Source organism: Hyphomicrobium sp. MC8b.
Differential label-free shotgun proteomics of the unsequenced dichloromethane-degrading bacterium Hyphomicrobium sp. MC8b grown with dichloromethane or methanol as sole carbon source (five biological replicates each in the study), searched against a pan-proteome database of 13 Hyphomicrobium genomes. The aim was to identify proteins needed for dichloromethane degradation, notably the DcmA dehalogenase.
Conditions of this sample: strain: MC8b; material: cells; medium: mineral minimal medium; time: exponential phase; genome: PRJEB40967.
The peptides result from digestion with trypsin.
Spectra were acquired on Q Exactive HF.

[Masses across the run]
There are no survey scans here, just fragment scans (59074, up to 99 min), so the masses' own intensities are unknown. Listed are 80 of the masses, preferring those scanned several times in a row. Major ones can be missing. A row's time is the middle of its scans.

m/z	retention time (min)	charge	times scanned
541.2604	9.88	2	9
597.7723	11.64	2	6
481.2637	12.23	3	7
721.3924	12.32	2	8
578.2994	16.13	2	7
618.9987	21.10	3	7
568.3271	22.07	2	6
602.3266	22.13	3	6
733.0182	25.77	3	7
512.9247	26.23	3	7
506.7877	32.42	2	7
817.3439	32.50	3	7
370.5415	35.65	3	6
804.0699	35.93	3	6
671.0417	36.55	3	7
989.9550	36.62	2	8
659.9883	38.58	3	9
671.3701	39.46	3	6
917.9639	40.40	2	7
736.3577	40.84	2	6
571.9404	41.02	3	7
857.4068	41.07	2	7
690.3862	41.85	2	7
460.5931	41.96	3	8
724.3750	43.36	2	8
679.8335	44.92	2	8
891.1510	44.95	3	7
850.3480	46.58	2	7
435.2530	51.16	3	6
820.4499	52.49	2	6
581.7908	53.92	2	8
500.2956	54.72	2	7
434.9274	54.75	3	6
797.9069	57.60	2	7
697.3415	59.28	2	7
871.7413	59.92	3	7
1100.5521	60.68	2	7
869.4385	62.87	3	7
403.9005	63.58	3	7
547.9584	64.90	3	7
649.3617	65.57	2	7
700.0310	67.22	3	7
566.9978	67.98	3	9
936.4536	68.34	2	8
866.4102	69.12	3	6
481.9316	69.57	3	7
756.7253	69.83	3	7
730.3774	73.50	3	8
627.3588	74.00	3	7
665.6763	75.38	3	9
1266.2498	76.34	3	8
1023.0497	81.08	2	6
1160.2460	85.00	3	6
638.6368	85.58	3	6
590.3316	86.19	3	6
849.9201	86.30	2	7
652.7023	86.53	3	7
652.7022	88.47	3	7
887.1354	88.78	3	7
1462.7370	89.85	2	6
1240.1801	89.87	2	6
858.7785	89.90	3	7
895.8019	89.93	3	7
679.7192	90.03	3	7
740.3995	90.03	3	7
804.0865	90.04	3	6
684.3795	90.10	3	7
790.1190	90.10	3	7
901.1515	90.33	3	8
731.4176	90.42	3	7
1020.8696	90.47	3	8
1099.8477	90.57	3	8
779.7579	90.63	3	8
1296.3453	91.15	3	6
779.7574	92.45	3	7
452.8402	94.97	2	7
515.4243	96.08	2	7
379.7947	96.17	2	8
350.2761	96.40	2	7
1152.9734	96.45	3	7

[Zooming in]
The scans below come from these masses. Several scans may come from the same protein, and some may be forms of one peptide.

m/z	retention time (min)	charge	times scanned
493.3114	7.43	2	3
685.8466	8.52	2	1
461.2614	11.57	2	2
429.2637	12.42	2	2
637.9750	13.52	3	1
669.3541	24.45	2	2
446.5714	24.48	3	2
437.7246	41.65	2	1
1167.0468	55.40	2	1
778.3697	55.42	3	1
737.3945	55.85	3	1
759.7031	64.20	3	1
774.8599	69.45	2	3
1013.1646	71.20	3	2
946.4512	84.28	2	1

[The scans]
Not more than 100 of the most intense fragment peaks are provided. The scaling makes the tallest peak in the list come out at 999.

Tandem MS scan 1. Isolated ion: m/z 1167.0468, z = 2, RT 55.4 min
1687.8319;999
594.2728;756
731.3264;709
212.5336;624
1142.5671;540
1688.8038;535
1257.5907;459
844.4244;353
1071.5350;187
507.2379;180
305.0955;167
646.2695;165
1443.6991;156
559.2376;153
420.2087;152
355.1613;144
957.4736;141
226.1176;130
Candidate sequences:
1. DKEGESPFSVDANLLHSSSEGK, 0.99
From: a variant or close relative of Argininosuccinate synthase (argG, N0BHP6, Hyphomicrobium denitrificans)
Assignments:
* 226.1176 = b2-18
* 355.1613 = b3-18
* 420.2087 = y4
* 507.2379 = y5
* 559.2376 = b5
* 594.2728 = y6
* 646.2695 = b6
* 731.3264 = y7
* 844.4244 = y8
* 1071.5350 = y10
* 1142.5671 = y11
* 1257.5907 = y12
* 1443.6991 = y14
* 1687.8319 = y16

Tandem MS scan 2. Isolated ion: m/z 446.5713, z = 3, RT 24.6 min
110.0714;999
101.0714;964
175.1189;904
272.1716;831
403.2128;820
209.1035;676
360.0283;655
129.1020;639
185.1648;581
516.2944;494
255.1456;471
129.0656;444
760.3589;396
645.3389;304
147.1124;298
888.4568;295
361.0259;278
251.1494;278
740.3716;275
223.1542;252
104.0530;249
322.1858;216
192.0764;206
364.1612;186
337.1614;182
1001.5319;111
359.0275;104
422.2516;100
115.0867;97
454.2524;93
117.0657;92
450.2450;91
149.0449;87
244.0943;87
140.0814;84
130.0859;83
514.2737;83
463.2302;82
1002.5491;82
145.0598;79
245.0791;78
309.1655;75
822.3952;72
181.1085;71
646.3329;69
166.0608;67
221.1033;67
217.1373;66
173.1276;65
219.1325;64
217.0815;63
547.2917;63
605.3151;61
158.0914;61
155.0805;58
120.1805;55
Candidate sequences:
1. GAAHLKDEIMPR, 0.99
From: Argininosuccinate synthase (argG, N0BHP6, Hyphomicrobium denitrificans)
Assignments:
* 101.0714 = a2
* 104.0530 = M immonium
* 110.0714 = H immonium
* 129.0656 = b2
* 158.0914 = y1-17
* 175.1189 = y1
* 181.1085 = internal AH-28
* 209.1035 = internal AH
* 223.1542 = internal HL-28
* 251.1494 = internal HL
* 255.1456 = y2-17
* 272.1716 = y2
* 309.1655 = a4
* 322.1858 = internal AHL
* 337.1614 = b4
* 403.2128 = y3
* 422.2516 = a5
* 450.2450 = b5
* 516.2944 = y4
* 605.3151 = y10^2
* 645.3389 = y5
* 760.3589 = y6
* 888.4568 = y7
* 1001.5319 = y8

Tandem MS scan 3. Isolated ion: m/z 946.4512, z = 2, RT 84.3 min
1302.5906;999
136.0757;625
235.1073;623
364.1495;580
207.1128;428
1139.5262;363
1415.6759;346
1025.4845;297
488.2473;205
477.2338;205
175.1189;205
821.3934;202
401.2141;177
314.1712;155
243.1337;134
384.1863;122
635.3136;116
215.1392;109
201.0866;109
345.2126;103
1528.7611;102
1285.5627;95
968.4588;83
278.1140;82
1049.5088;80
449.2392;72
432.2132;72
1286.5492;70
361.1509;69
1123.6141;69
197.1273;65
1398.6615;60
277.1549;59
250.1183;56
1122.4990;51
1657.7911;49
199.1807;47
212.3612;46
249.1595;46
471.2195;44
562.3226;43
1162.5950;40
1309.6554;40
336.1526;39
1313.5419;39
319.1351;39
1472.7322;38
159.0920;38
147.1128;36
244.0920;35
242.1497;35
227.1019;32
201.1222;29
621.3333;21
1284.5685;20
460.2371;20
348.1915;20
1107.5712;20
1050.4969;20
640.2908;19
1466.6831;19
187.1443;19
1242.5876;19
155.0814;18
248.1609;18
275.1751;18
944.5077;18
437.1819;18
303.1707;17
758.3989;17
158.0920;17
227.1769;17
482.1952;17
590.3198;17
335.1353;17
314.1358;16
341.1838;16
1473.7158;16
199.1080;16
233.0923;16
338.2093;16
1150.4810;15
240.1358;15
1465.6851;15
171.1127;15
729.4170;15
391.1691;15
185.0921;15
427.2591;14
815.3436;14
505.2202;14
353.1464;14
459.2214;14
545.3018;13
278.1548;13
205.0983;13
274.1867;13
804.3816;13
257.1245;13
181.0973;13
Candidate sequences: unassigned

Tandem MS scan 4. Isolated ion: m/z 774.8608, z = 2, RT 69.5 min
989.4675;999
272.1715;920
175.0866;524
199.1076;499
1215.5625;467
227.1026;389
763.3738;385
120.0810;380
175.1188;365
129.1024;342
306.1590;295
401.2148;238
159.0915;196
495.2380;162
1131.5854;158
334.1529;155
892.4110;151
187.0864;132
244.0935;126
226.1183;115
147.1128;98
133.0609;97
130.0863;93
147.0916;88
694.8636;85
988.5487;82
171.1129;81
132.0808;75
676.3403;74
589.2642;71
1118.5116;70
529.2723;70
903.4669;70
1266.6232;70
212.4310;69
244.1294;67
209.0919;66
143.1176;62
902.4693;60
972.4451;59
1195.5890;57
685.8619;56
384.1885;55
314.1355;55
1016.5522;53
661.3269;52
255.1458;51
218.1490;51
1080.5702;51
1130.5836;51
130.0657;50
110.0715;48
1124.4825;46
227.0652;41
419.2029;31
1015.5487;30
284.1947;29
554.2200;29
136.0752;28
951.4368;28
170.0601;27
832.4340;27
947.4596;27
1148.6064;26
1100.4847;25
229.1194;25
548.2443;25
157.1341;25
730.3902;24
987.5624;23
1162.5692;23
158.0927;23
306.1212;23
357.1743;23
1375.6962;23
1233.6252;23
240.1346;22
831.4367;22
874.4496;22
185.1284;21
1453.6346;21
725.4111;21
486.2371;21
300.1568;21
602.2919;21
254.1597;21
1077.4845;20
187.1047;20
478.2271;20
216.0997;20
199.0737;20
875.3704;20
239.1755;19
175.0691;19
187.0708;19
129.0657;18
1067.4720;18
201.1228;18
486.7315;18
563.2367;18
Candidate sequences:
1. FWPEPESFQPER, 0.95
Assignments:
* 120.0810 = F immonium
* 158.0927 = y1-17
* 159.0915 = W immonium
* 175.1188 = y1
* 199.1076 = internal PE-28
* 209.0919 = internal PE-18
* 226.1183 = internal QP
* 227.1026 = internal PE
* 306.1590 = a2
* 314.1355 = internal PES
* 334.1529 = b2
* 384.1885 = y3-17
* 401.2148 = y3
* 486.2371 = y8-18^2
* 495.2380 = y8^2
* 529.2723 = y4
* 589.2642 = internal PESFQ
* 676.3403 = y5
* 763.3738 = y6
* 892.4110 = y7
* 972.4451 = y8-17
* 989.4675 = y8
* 1118.5116 = y9
* 1215.5625 = y10

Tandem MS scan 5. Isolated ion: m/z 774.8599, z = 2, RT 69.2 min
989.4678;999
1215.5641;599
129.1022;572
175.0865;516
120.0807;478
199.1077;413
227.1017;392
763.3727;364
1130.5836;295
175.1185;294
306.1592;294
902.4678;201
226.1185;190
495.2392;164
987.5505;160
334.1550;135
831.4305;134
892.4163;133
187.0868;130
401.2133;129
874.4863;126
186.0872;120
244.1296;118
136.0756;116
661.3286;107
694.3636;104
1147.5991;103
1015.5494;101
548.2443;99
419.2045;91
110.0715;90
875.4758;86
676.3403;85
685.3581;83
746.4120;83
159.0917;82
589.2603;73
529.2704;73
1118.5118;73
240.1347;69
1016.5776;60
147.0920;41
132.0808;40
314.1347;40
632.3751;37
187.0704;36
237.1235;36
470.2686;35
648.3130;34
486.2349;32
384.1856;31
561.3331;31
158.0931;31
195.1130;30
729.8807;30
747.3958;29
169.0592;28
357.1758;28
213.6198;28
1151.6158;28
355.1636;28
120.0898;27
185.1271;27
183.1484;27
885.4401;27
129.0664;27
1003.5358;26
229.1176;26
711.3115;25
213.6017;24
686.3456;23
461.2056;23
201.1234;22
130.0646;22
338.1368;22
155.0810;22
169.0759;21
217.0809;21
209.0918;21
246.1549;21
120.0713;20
Same precursor as scan 4 and at about the same time. Recurring here: that scan's y4, y5, y6, y7, y8, y8^2, y9 and y10.
Candidate sequences:
1. FWPEPESFQPER, 0.99
Assignments:
* 120.0807 = F immonium
* 158.0931 = y1-17
* 159.0917 = W immonium
* 175.1185 = y1
* 199.1077 = internal PE-28
* 209.0918 = internal PE-18
* 217.0809 = internal ES
* 226.1185 = internal QP
* 227.1017 = internal PE
* 306.1592 = a2
* 314.1347 = internal PES
* 334.1550 = b2
* 355.1636 = internal QPE
* 384.1856 = y3-17
* 401.2133 = y3
* 461.2056 = internal PESF
* 486.2349 = y8-18^2
* 495.2392 = y8^2
* 529.2704 = y4
* 589.2603 = internal PESFQ
* 676.3403 = y5
* 763.3727 = y6
* 892.4163 = y7
* 989.4678 = y8
* 1118.5118 = y9
* 1215.5641 = y10

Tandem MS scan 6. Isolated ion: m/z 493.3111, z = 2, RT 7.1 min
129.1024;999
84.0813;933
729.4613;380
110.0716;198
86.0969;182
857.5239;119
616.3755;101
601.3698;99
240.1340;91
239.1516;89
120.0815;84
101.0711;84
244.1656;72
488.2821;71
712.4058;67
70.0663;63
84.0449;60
Candidate sequences:
1. KQIEIARK, 0.90
From: a variant or close relative of Argininosuccinate synthase (argG, N0BHP6, Hyphomicrobium denitrificans)
Assignments:
* 84.0449 = E-18 immonium
* 84.0813 = K-17 immonium
* 86.0969 = L/I immonium
* 101.0711 = Q immonium
* 129.1024 = y1-18
* 239.1516 = b2-18
* 240.1340 = b2-17
* 616.3755 = y5
* 729.4613 = y6
* 857.5239 = y7

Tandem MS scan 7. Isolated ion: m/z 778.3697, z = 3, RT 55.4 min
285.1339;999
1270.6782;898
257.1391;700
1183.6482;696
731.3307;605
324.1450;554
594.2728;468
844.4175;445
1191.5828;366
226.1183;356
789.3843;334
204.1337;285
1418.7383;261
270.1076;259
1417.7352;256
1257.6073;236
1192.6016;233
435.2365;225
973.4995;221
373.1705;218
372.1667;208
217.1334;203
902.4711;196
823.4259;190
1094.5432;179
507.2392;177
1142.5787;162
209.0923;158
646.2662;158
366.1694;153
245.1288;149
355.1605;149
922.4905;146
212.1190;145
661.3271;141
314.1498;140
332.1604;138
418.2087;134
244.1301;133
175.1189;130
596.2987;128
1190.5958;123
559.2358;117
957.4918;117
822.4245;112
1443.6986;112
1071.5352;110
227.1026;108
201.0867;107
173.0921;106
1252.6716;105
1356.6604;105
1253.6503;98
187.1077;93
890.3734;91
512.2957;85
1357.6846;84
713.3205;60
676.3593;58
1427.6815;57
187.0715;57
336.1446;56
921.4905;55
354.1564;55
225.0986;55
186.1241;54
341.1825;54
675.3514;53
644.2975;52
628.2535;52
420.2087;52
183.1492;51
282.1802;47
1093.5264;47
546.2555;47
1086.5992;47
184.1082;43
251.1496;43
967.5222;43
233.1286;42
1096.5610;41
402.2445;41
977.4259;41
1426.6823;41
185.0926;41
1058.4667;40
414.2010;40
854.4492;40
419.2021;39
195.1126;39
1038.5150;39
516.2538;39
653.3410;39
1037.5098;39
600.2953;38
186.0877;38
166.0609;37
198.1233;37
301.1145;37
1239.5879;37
The same neutral mass as scan 1, at another charge and at about the same time. The peaks in common include scan 1's y5, y6, y7, y8, y10, y11, y12 and y14.
Candidate sequences:
1. DKEGESPFSVDANLLHSSSEGK, 0.99
From: a variant or close relative of Argininosuccinate synthase (argG, N0BHP6, Hyphomicrobium denitrificans)
Assignments:
* 186.1241 = y2-18
* 187.1077 = y2-17
* 204.1337 = y2
* 226.1183 = b2-18
* 227.1026 = b2-17
* 244.1301 = b2
* 301.1145 = internal DAN
* 314.1498 = internal SPF-18
* 332.1604 = internal SPF
* 355.1605 = b3-18
* 366.1694 = y7^2
* 372.1667 = b7^2
* 373.1705 = b3
* 414.2010 = y8-17^2
* 420.2087 = y4
* 507.2392 = y5
* 546.2555 = internal PFSVD
* 559.2358 = b5
* 594.2728 = y6
* 628.2535 = b6-18
* 646.2662 = b6
* 713.3205 = y7-18
* 731.3307 = y7
* 844.4175 = y8
* 957.4918 = y9
* 977.4259 = b9
* 1058.4667 = b10-18
* 1071.5352 = y10
* 1142.5787 = y11
* 1239.5879 = y12-18
* 1257.6073 = y12
* 1356.6604 = y13
* 1426.6823 = y14-17
* 1427.6815 = y14-17 iso1
* 1443.6986 = y14
Looks chimeric with: HFSPLAIGAPEPYR [z=2] - y1 175.1189, b2 285.1339, y3 435.2365, b6 653.3410, y5 661.3271, y7 789.3843, y8 902.4711, y10 1086.5992, y11 1183.6482, y12 1270.6782

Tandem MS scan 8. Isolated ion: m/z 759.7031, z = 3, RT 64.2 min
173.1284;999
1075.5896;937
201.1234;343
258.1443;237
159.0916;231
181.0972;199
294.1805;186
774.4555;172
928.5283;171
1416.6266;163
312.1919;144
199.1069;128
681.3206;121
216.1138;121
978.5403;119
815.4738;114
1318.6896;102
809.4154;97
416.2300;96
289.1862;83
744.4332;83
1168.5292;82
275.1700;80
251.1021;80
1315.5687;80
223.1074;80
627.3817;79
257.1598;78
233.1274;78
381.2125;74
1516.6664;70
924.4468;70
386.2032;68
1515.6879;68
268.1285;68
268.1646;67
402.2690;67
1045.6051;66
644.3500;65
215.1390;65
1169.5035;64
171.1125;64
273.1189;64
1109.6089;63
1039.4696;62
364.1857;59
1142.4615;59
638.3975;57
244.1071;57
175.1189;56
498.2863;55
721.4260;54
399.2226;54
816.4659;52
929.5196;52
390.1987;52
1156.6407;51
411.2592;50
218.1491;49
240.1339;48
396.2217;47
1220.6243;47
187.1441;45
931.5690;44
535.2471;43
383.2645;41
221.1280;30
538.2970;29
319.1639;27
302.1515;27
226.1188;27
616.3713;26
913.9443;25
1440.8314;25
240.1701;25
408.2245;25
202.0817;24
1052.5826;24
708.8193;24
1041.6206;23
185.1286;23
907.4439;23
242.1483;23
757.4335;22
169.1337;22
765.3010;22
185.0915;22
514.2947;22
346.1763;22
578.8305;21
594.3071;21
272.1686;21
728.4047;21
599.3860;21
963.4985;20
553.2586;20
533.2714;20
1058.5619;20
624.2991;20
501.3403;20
Candidate sequences:
1. SLYSPTLVTFEDDKGAYDQK, 0.99
From: Argininosuccinate synthase (argG, N0BHP6, Hyphomicrobium denitrificans)
Assignments:
* 173.1284 = a2
* 201.1234 = b2
* 257.1598 = y2-18
* 258.1443 = y2-17
* 268.1285 = y4-18^2
* 275.1700 = y2
* 294.1805 = internal PTL-18
* 312.1919 = internal PTL
* 346.1763 = b3-18
* 364.1857 = b3
* 390.1987 = y3
* 399.2226 = internal SPTL
* 411.2592 = internal PTLV
* 535.2471 = y4-18
* 553.2586 = y4
* 624.2991 = y5
* 681.3206 = y6
* 708.8193 = y12^2
* 809.4154 = y7
* 913.9443 = y16^2
* 924.4468 = y8
* 1039.4696 = y9
* 1168.5292 = y10
* 1220.6243 = b11-18
* 1315.5687 = y11
* 1416.6266 = y12
* 1515.6879 = y13

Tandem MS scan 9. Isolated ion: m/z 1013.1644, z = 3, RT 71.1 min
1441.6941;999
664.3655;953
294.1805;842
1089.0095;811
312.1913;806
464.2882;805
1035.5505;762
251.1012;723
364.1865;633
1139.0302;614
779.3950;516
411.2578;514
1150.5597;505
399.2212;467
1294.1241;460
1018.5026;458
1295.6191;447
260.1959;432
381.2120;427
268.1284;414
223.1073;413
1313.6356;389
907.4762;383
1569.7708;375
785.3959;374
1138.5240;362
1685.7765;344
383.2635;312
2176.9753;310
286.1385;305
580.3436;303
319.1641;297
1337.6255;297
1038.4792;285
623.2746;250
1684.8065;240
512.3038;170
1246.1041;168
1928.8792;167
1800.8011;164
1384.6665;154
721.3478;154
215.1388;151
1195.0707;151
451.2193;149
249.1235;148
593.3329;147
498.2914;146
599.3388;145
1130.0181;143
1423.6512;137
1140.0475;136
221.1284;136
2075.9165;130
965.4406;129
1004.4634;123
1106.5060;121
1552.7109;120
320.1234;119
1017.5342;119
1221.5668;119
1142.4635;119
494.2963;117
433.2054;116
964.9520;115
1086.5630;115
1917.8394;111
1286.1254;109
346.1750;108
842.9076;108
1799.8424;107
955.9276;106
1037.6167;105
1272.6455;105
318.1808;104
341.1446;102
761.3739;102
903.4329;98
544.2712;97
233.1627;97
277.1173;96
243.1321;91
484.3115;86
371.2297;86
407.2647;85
Relative to scan 8, the neutral mass is about 760.38 Da heavier. Shared peaks include scan 8's b3. Shifted by that mass: scan 8's y2 to 1035.5505 (y9 here), y3 to 1150.5597 (y10 here), y4 to 1313.6356 (y11 here), y5 to 1384.6665 (y12 here), y6 to 1441.6941 (y13 here).
Candidate sequences:
1. SLYSPTLVTFEDDKGAYDQKDAEGFIK, 0.98
From: Argininosuccinate synthase (argG, N0BHP6, Hyphomicrobium denitrificans) (or a close relative)
Assignments:
* 215.1388 = internal TL
* 221.1284 = internal TF-28
* 223.1073 = internal YS-28
* 249.1235 = internal TF
* 251.1012 = internal YS
* 260.1959 = y2
* 268.1284 = internal SPT-18
* 277.1173 = internal FE
* 286.1385 = internal SPT
* 294.1805 = internal PTL-18
* 312.1913 = internal PTL
* 318.1808 = internal GFI
* 346.1750 = b3-18
* 364.1865 = b3
* 399.2212 = internal SPTL
* 407.2647 = y3
* 411.2578 = internal PTLV
* 433.2054 = b4-18
* 451.2193 = b4
* 464.2882 = y4
* 512.3038 = internal PTLVT
* 593.3329 = y5
* 664.3655 = y6
* 721.3478 = y13^2
* 761.3739 = y7-18
* 779.3950 = y7
* 785.3959 = y14^2
* 842.9076 = y15^2
* 907.4762 = y8
* 955.9276 = y17-18^2
* 964.9520 = y17^2
* 1017.5342 = y9-18
* 1018.5026 = y9-17
* 1035.5505 = y9
* 1038.4792 = y18^2
* 1089.0095 = y19^2
* 1130.0181 = y20-17^2
* 1138.5240 = y20^2
* 1139.0302 = y20^2 iso1
* 1150.5597 = y10
* 1195.0707 = y21^2
* 1294.1241 = y23^2
* 1295.6191 = y11-18
* 1313.6356 = y11
* 1337.6255 = y24^2
* 1384.6665 = y12
* 1441.6941 = y13
* 1569.7708 = y14
* 1684.8065 = y15
* 1799.8424 = y16
* 1928.8792 = y17
* 2075.9165 = y18
* 2176.9753 = y19

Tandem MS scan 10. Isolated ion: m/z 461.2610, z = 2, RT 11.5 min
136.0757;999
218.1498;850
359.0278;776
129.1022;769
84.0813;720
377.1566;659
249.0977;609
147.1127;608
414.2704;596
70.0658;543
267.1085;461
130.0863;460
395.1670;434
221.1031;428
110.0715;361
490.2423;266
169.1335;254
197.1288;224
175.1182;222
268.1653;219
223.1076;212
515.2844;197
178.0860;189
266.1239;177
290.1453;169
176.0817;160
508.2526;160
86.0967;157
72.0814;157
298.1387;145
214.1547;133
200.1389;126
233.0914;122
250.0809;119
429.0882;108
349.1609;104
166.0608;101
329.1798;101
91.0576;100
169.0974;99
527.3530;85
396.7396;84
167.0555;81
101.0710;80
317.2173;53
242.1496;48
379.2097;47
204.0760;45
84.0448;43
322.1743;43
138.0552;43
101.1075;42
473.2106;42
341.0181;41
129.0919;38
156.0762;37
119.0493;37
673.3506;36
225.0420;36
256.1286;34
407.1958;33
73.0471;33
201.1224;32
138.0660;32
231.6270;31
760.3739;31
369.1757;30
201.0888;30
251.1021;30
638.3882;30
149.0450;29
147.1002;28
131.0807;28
Candidate sequences: unassigned

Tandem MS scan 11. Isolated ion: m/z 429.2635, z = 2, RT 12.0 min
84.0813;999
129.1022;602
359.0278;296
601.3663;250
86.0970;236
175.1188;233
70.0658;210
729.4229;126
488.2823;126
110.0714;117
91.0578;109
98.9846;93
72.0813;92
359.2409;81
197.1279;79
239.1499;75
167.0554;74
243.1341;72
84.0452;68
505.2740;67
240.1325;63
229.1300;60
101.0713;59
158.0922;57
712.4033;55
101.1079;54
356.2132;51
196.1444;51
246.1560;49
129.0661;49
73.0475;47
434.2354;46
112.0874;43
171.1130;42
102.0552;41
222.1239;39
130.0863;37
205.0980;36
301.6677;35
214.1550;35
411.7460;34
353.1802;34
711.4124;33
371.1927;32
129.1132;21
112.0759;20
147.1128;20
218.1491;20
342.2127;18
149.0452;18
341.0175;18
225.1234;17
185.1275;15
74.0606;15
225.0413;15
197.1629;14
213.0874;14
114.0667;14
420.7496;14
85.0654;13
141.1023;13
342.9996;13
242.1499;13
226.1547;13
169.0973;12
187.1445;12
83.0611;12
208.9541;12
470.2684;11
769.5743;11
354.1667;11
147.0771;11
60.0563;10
Relative to scan 6, the neutral mass is about 128.10 Da lighter. Moved by the same mass: that scan's y5 to 488.2823 (y4 here), y6 to 601.3663 (y5 here), y7 to 729.4229 (y6 here).
Candidate sequences:
1. KQIEIAR, 0.99
From: a variant or close relative of Argininosuccinate synthase (argG, N0BHP6, Hyphomicrobium denitrificans)
Assignments:
* 84.0452 = E-18 immonium
* 84.0813 = K-17 immonium
* 86.0970 = L/I immonium
* 101.0713 = Q immonium
* 101.1079 = a1
* 102.0552 = E immonium
* 112.0874 = R-17 immonium
* 129.1132 = R immonium
* 158.0922 = y1-17
* 175.1188 = y1
* 229.1300 = y2-17
* 239.1499 = b2-18
* 240.1325 = b2-17
* 246.1560 = y2
* 353.1802 = internal QIE-18
* 356.2132 = y6-18^2
* 359.2409 = y3
* 371.1927 = internal QIE
* 420.7496 = p-17^2
* 470.2684 = y4-18
* 488.2823 = y4
* 601.3663 = y5
* 711.4124 = y6-18
* 712.4033 = y6-17
* 729.4229 = y6

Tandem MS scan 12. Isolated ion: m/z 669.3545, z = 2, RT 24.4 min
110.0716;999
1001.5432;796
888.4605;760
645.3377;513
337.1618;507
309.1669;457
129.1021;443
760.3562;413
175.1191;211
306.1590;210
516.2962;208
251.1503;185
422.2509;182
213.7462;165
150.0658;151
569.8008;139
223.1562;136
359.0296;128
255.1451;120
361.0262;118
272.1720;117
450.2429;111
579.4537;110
Same neutral mass as scan 2, at another charge and at about the same time. Recurring here: that scan's b4, b5, y1, y2, y4, y5, y7 and y8.
Candidate sequences:
1. GAAHLKDEIMPR, 0.99
From: Argininosuccinate synthase (argG, N0BHP6, Hyphomicrobium denitrificans)
Assignments:
* 110.0716 = H immonium
* 175.1191 = y1
* 223.1562 = internal HL-28
* 251.1503 = internal HL
* 255.1451 = y2-17
* 272.1720 = y2
* 309.1669 = a4
* 337.1618 = b4
* 422.2509 = a5
* 450.2429 = b5
* 516.2962 = y4
* 569.8008 = y9^2
* 645.3377 = y5
* 888.4605 = y7
* 1001.5432 = y8

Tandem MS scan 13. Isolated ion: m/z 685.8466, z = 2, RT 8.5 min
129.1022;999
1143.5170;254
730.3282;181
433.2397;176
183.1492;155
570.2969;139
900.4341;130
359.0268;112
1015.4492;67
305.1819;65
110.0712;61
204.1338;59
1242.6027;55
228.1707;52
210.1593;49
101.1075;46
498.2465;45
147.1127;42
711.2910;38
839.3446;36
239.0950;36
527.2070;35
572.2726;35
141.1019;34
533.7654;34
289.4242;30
Candidate sequences:
1. KVGADAVC(+57.02)HGATGK, 0.99
From: Argininosuccinate synthase (argG, N0BHP6, Hyphomicrobium denitrificans)
Assignments:
* 101.1075 = a1
* 110.0712 = H immonium
* 129.1022 = y1-18
* 147.1127 = y1
* 204.1338 = y2
* 210.1593 = b2-18
* 228.1707 = b2
* 305.1819 = y3
* 433.2397 = y5
* 570.2969 = y6
* 730.3282 = y7
* 900.4341 = y9
* 1015.4492 = y10
* 1143.5170 = y12
* 1242.6027 = y13

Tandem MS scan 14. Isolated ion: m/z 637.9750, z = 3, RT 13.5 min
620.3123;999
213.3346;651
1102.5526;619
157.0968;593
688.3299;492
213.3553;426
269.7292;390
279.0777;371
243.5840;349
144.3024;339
Candidate sequences:
1. VGADAVC(+57.02)HGATGKGNDQVR, 0.60
2. something else, 0.40
From: Argininosuccinate synthase (argG, N0BHP6, Hyphomicrobium denitrificans), if the peptide is right
Assignments:
* 157.0968 = b2
* 620.3123 = y12^2
* 688.3299 = y6
* 1102.5526 = y11

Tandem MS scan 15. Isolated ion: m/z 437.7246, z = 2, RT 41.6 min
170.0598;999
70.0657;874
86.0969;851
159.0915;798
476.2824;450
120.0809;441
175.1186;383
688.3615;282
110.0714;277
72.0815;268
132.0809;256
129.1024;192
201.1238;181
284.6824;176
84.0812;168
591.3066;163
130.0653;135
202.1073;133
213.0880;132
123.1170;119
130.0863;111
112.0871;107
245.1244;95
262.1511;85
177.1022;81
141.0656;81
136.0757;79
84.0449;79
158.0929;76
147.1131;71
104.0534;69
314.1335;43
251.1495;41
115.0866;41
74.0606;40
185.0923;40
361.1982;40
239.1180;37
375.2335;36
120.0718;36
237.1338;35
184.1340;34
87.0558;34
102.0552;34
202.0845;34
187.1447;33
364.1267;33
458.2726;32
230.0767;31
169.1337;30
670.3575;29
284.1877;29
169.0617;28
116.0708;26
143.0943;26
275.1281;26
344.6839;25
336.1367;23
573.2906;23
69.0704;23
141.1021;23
Candidate sequences:
1. WPDTLSR, 0.98
From: Phospholipid/cholesterol/gamma-HCH transport system substrate-binding protein (SAMN04488557_2243, A0A1I7NHQ1, Hyphomicrobium facile)
Assignments:
* 70.0657 = P immonium
* 74.0606 = T immonium
* 86.0969 = L/I immonium
* 112.0871 = R-17 immonium
* 158.0929 = y1-17
* 159.0915 = W immonium
* 175.1186 = y1
* 185.0923 = internal PD-28
* 201.1238 = internal LS
* 213.0880 = internal PD
* 245.1244 = y2-17
* 262.1511 = y2
* 314.1335 = internal PDT
* 344.6839 = y6^2
* 375.2335 = y3
* 458.2726 = y4-18
* 476.2824 = y4
* 591.3066 = y5
* 688.3615 = y6

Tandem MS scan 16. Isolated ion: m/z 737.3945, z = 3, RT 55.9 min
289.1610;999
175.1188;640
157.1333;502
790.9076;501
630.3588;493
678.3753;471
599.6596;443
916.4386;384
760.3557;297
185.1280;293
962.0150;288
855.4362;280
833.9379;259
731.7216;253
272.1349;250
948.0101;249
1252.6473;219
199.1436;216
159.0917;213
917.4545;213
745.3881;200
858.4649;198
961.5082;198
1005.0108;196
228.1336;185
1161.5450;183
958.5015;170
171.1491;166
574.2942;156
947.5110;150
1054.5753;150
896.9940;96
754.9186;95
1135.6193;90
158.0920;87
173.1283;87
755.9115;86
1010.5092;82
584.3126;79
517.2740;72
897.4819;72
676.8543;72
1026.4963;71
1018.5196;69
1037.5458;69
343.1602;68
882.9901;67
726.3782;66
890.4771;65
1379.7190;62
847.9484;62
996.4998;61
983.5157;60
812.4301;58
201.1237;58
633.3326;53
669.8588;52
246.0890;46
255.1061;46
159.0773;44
Candidate sequences:
1. ALNDLGRDNGIGRLDLVENR, 0.50
2. ALNDLGRDNGIGRIDLVENR, 0.50
Mass alone cannot separate the I and L versions.
From: Argininosuccinate synthase (argG, N0BHP6, Hyphomicrobium denitrificans)
Assignments, assuming the first:
* 157.1333 = a2
* 158.0920 = y1-17
* 175.1188 = y1
* 185.1280 = b2
* 228.1336 = internal LN
* 272.1349 = y2-17
* 289.1610 = y2
* 343.1602 = internal LND
* 517.2740 = y4
* 584.3126 = b6
* 630.3588 = y5
* 669.8588 = y12-17^2
* 676.8543 = b13^2
* 678.3753 = y12^2
* 731.7216 = p-17^3
* 745.3881 = y6
* 790.9076 = b15^2
* 833.9379 = y15-17^2
* 855.4362 = b8
* 858.4649 = y7
* 890.4771 = y16-17^2
* 896.9940 = b17^2
* 947.5110 = y17-18^2
* 948.0101 = y17-18^2 iso1
* 961.5082 = b18^2
* 962.0150 = b18^2 iso1
* 1005.0108 = y18-17^2
* 1018.5196 = b19^2
* 1026.4963 = b10
* 1054.5753 = y9-17

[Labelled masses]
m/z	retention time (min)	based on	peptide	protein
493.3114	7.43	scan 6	KQIEIARK	a variant or close relative of argG
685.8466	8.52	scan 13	KVGADAVC(+57.02)HGATGK	argG
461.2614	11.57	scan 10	unassigned	-
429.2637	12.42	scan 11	KQIEIAR	a variant or close relative of argG
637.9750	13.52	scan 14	VGADAVC(+57.02)HGATGKGNDQVR (uncertain)	argG, if the peptide is right
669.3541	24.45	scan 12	GAAHLKDEIMPR	argG
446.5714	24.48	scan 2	GAAHLKDEIMPR	argG
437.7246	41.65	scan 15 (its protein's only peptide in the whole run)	WPDTLSR	Phospholipid/cholesterol/gamma-HCH transport system substrate-binding protein (A0A1I7NHQ1) (rests on one peptide)
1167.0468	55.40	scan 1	DKEGESPFSVDANLLHSSSEGK	a variant or close relative of argG
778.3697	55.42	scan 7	DKEGESPFSVDANLLHSSSEGK	a variant or close relative of argG
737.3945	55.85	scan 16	ALNDLGRDNGIGRLDLVENR (I or L uncertain)	argG
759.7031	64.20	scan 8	SLYSPTLVTFEDDKGAYDQK	argG
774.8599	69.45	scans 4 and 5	FWPEPESFQPER	-
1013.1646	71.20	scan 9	SLYSPTLVTFEDDKGAYDQKDAEGFIK	argG (or a close relative)
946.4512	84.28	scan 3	unassigned	-

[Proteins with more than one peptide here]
- Scans 1, 2, 6, 7, 8, 9, 11, 12, 13 and 16: 8 peptides of Argininosuccinate synthase (argG, N0BHP6, Hyphomicrobium denitrificans) or of its close relatives. Scan 14 may belong here too.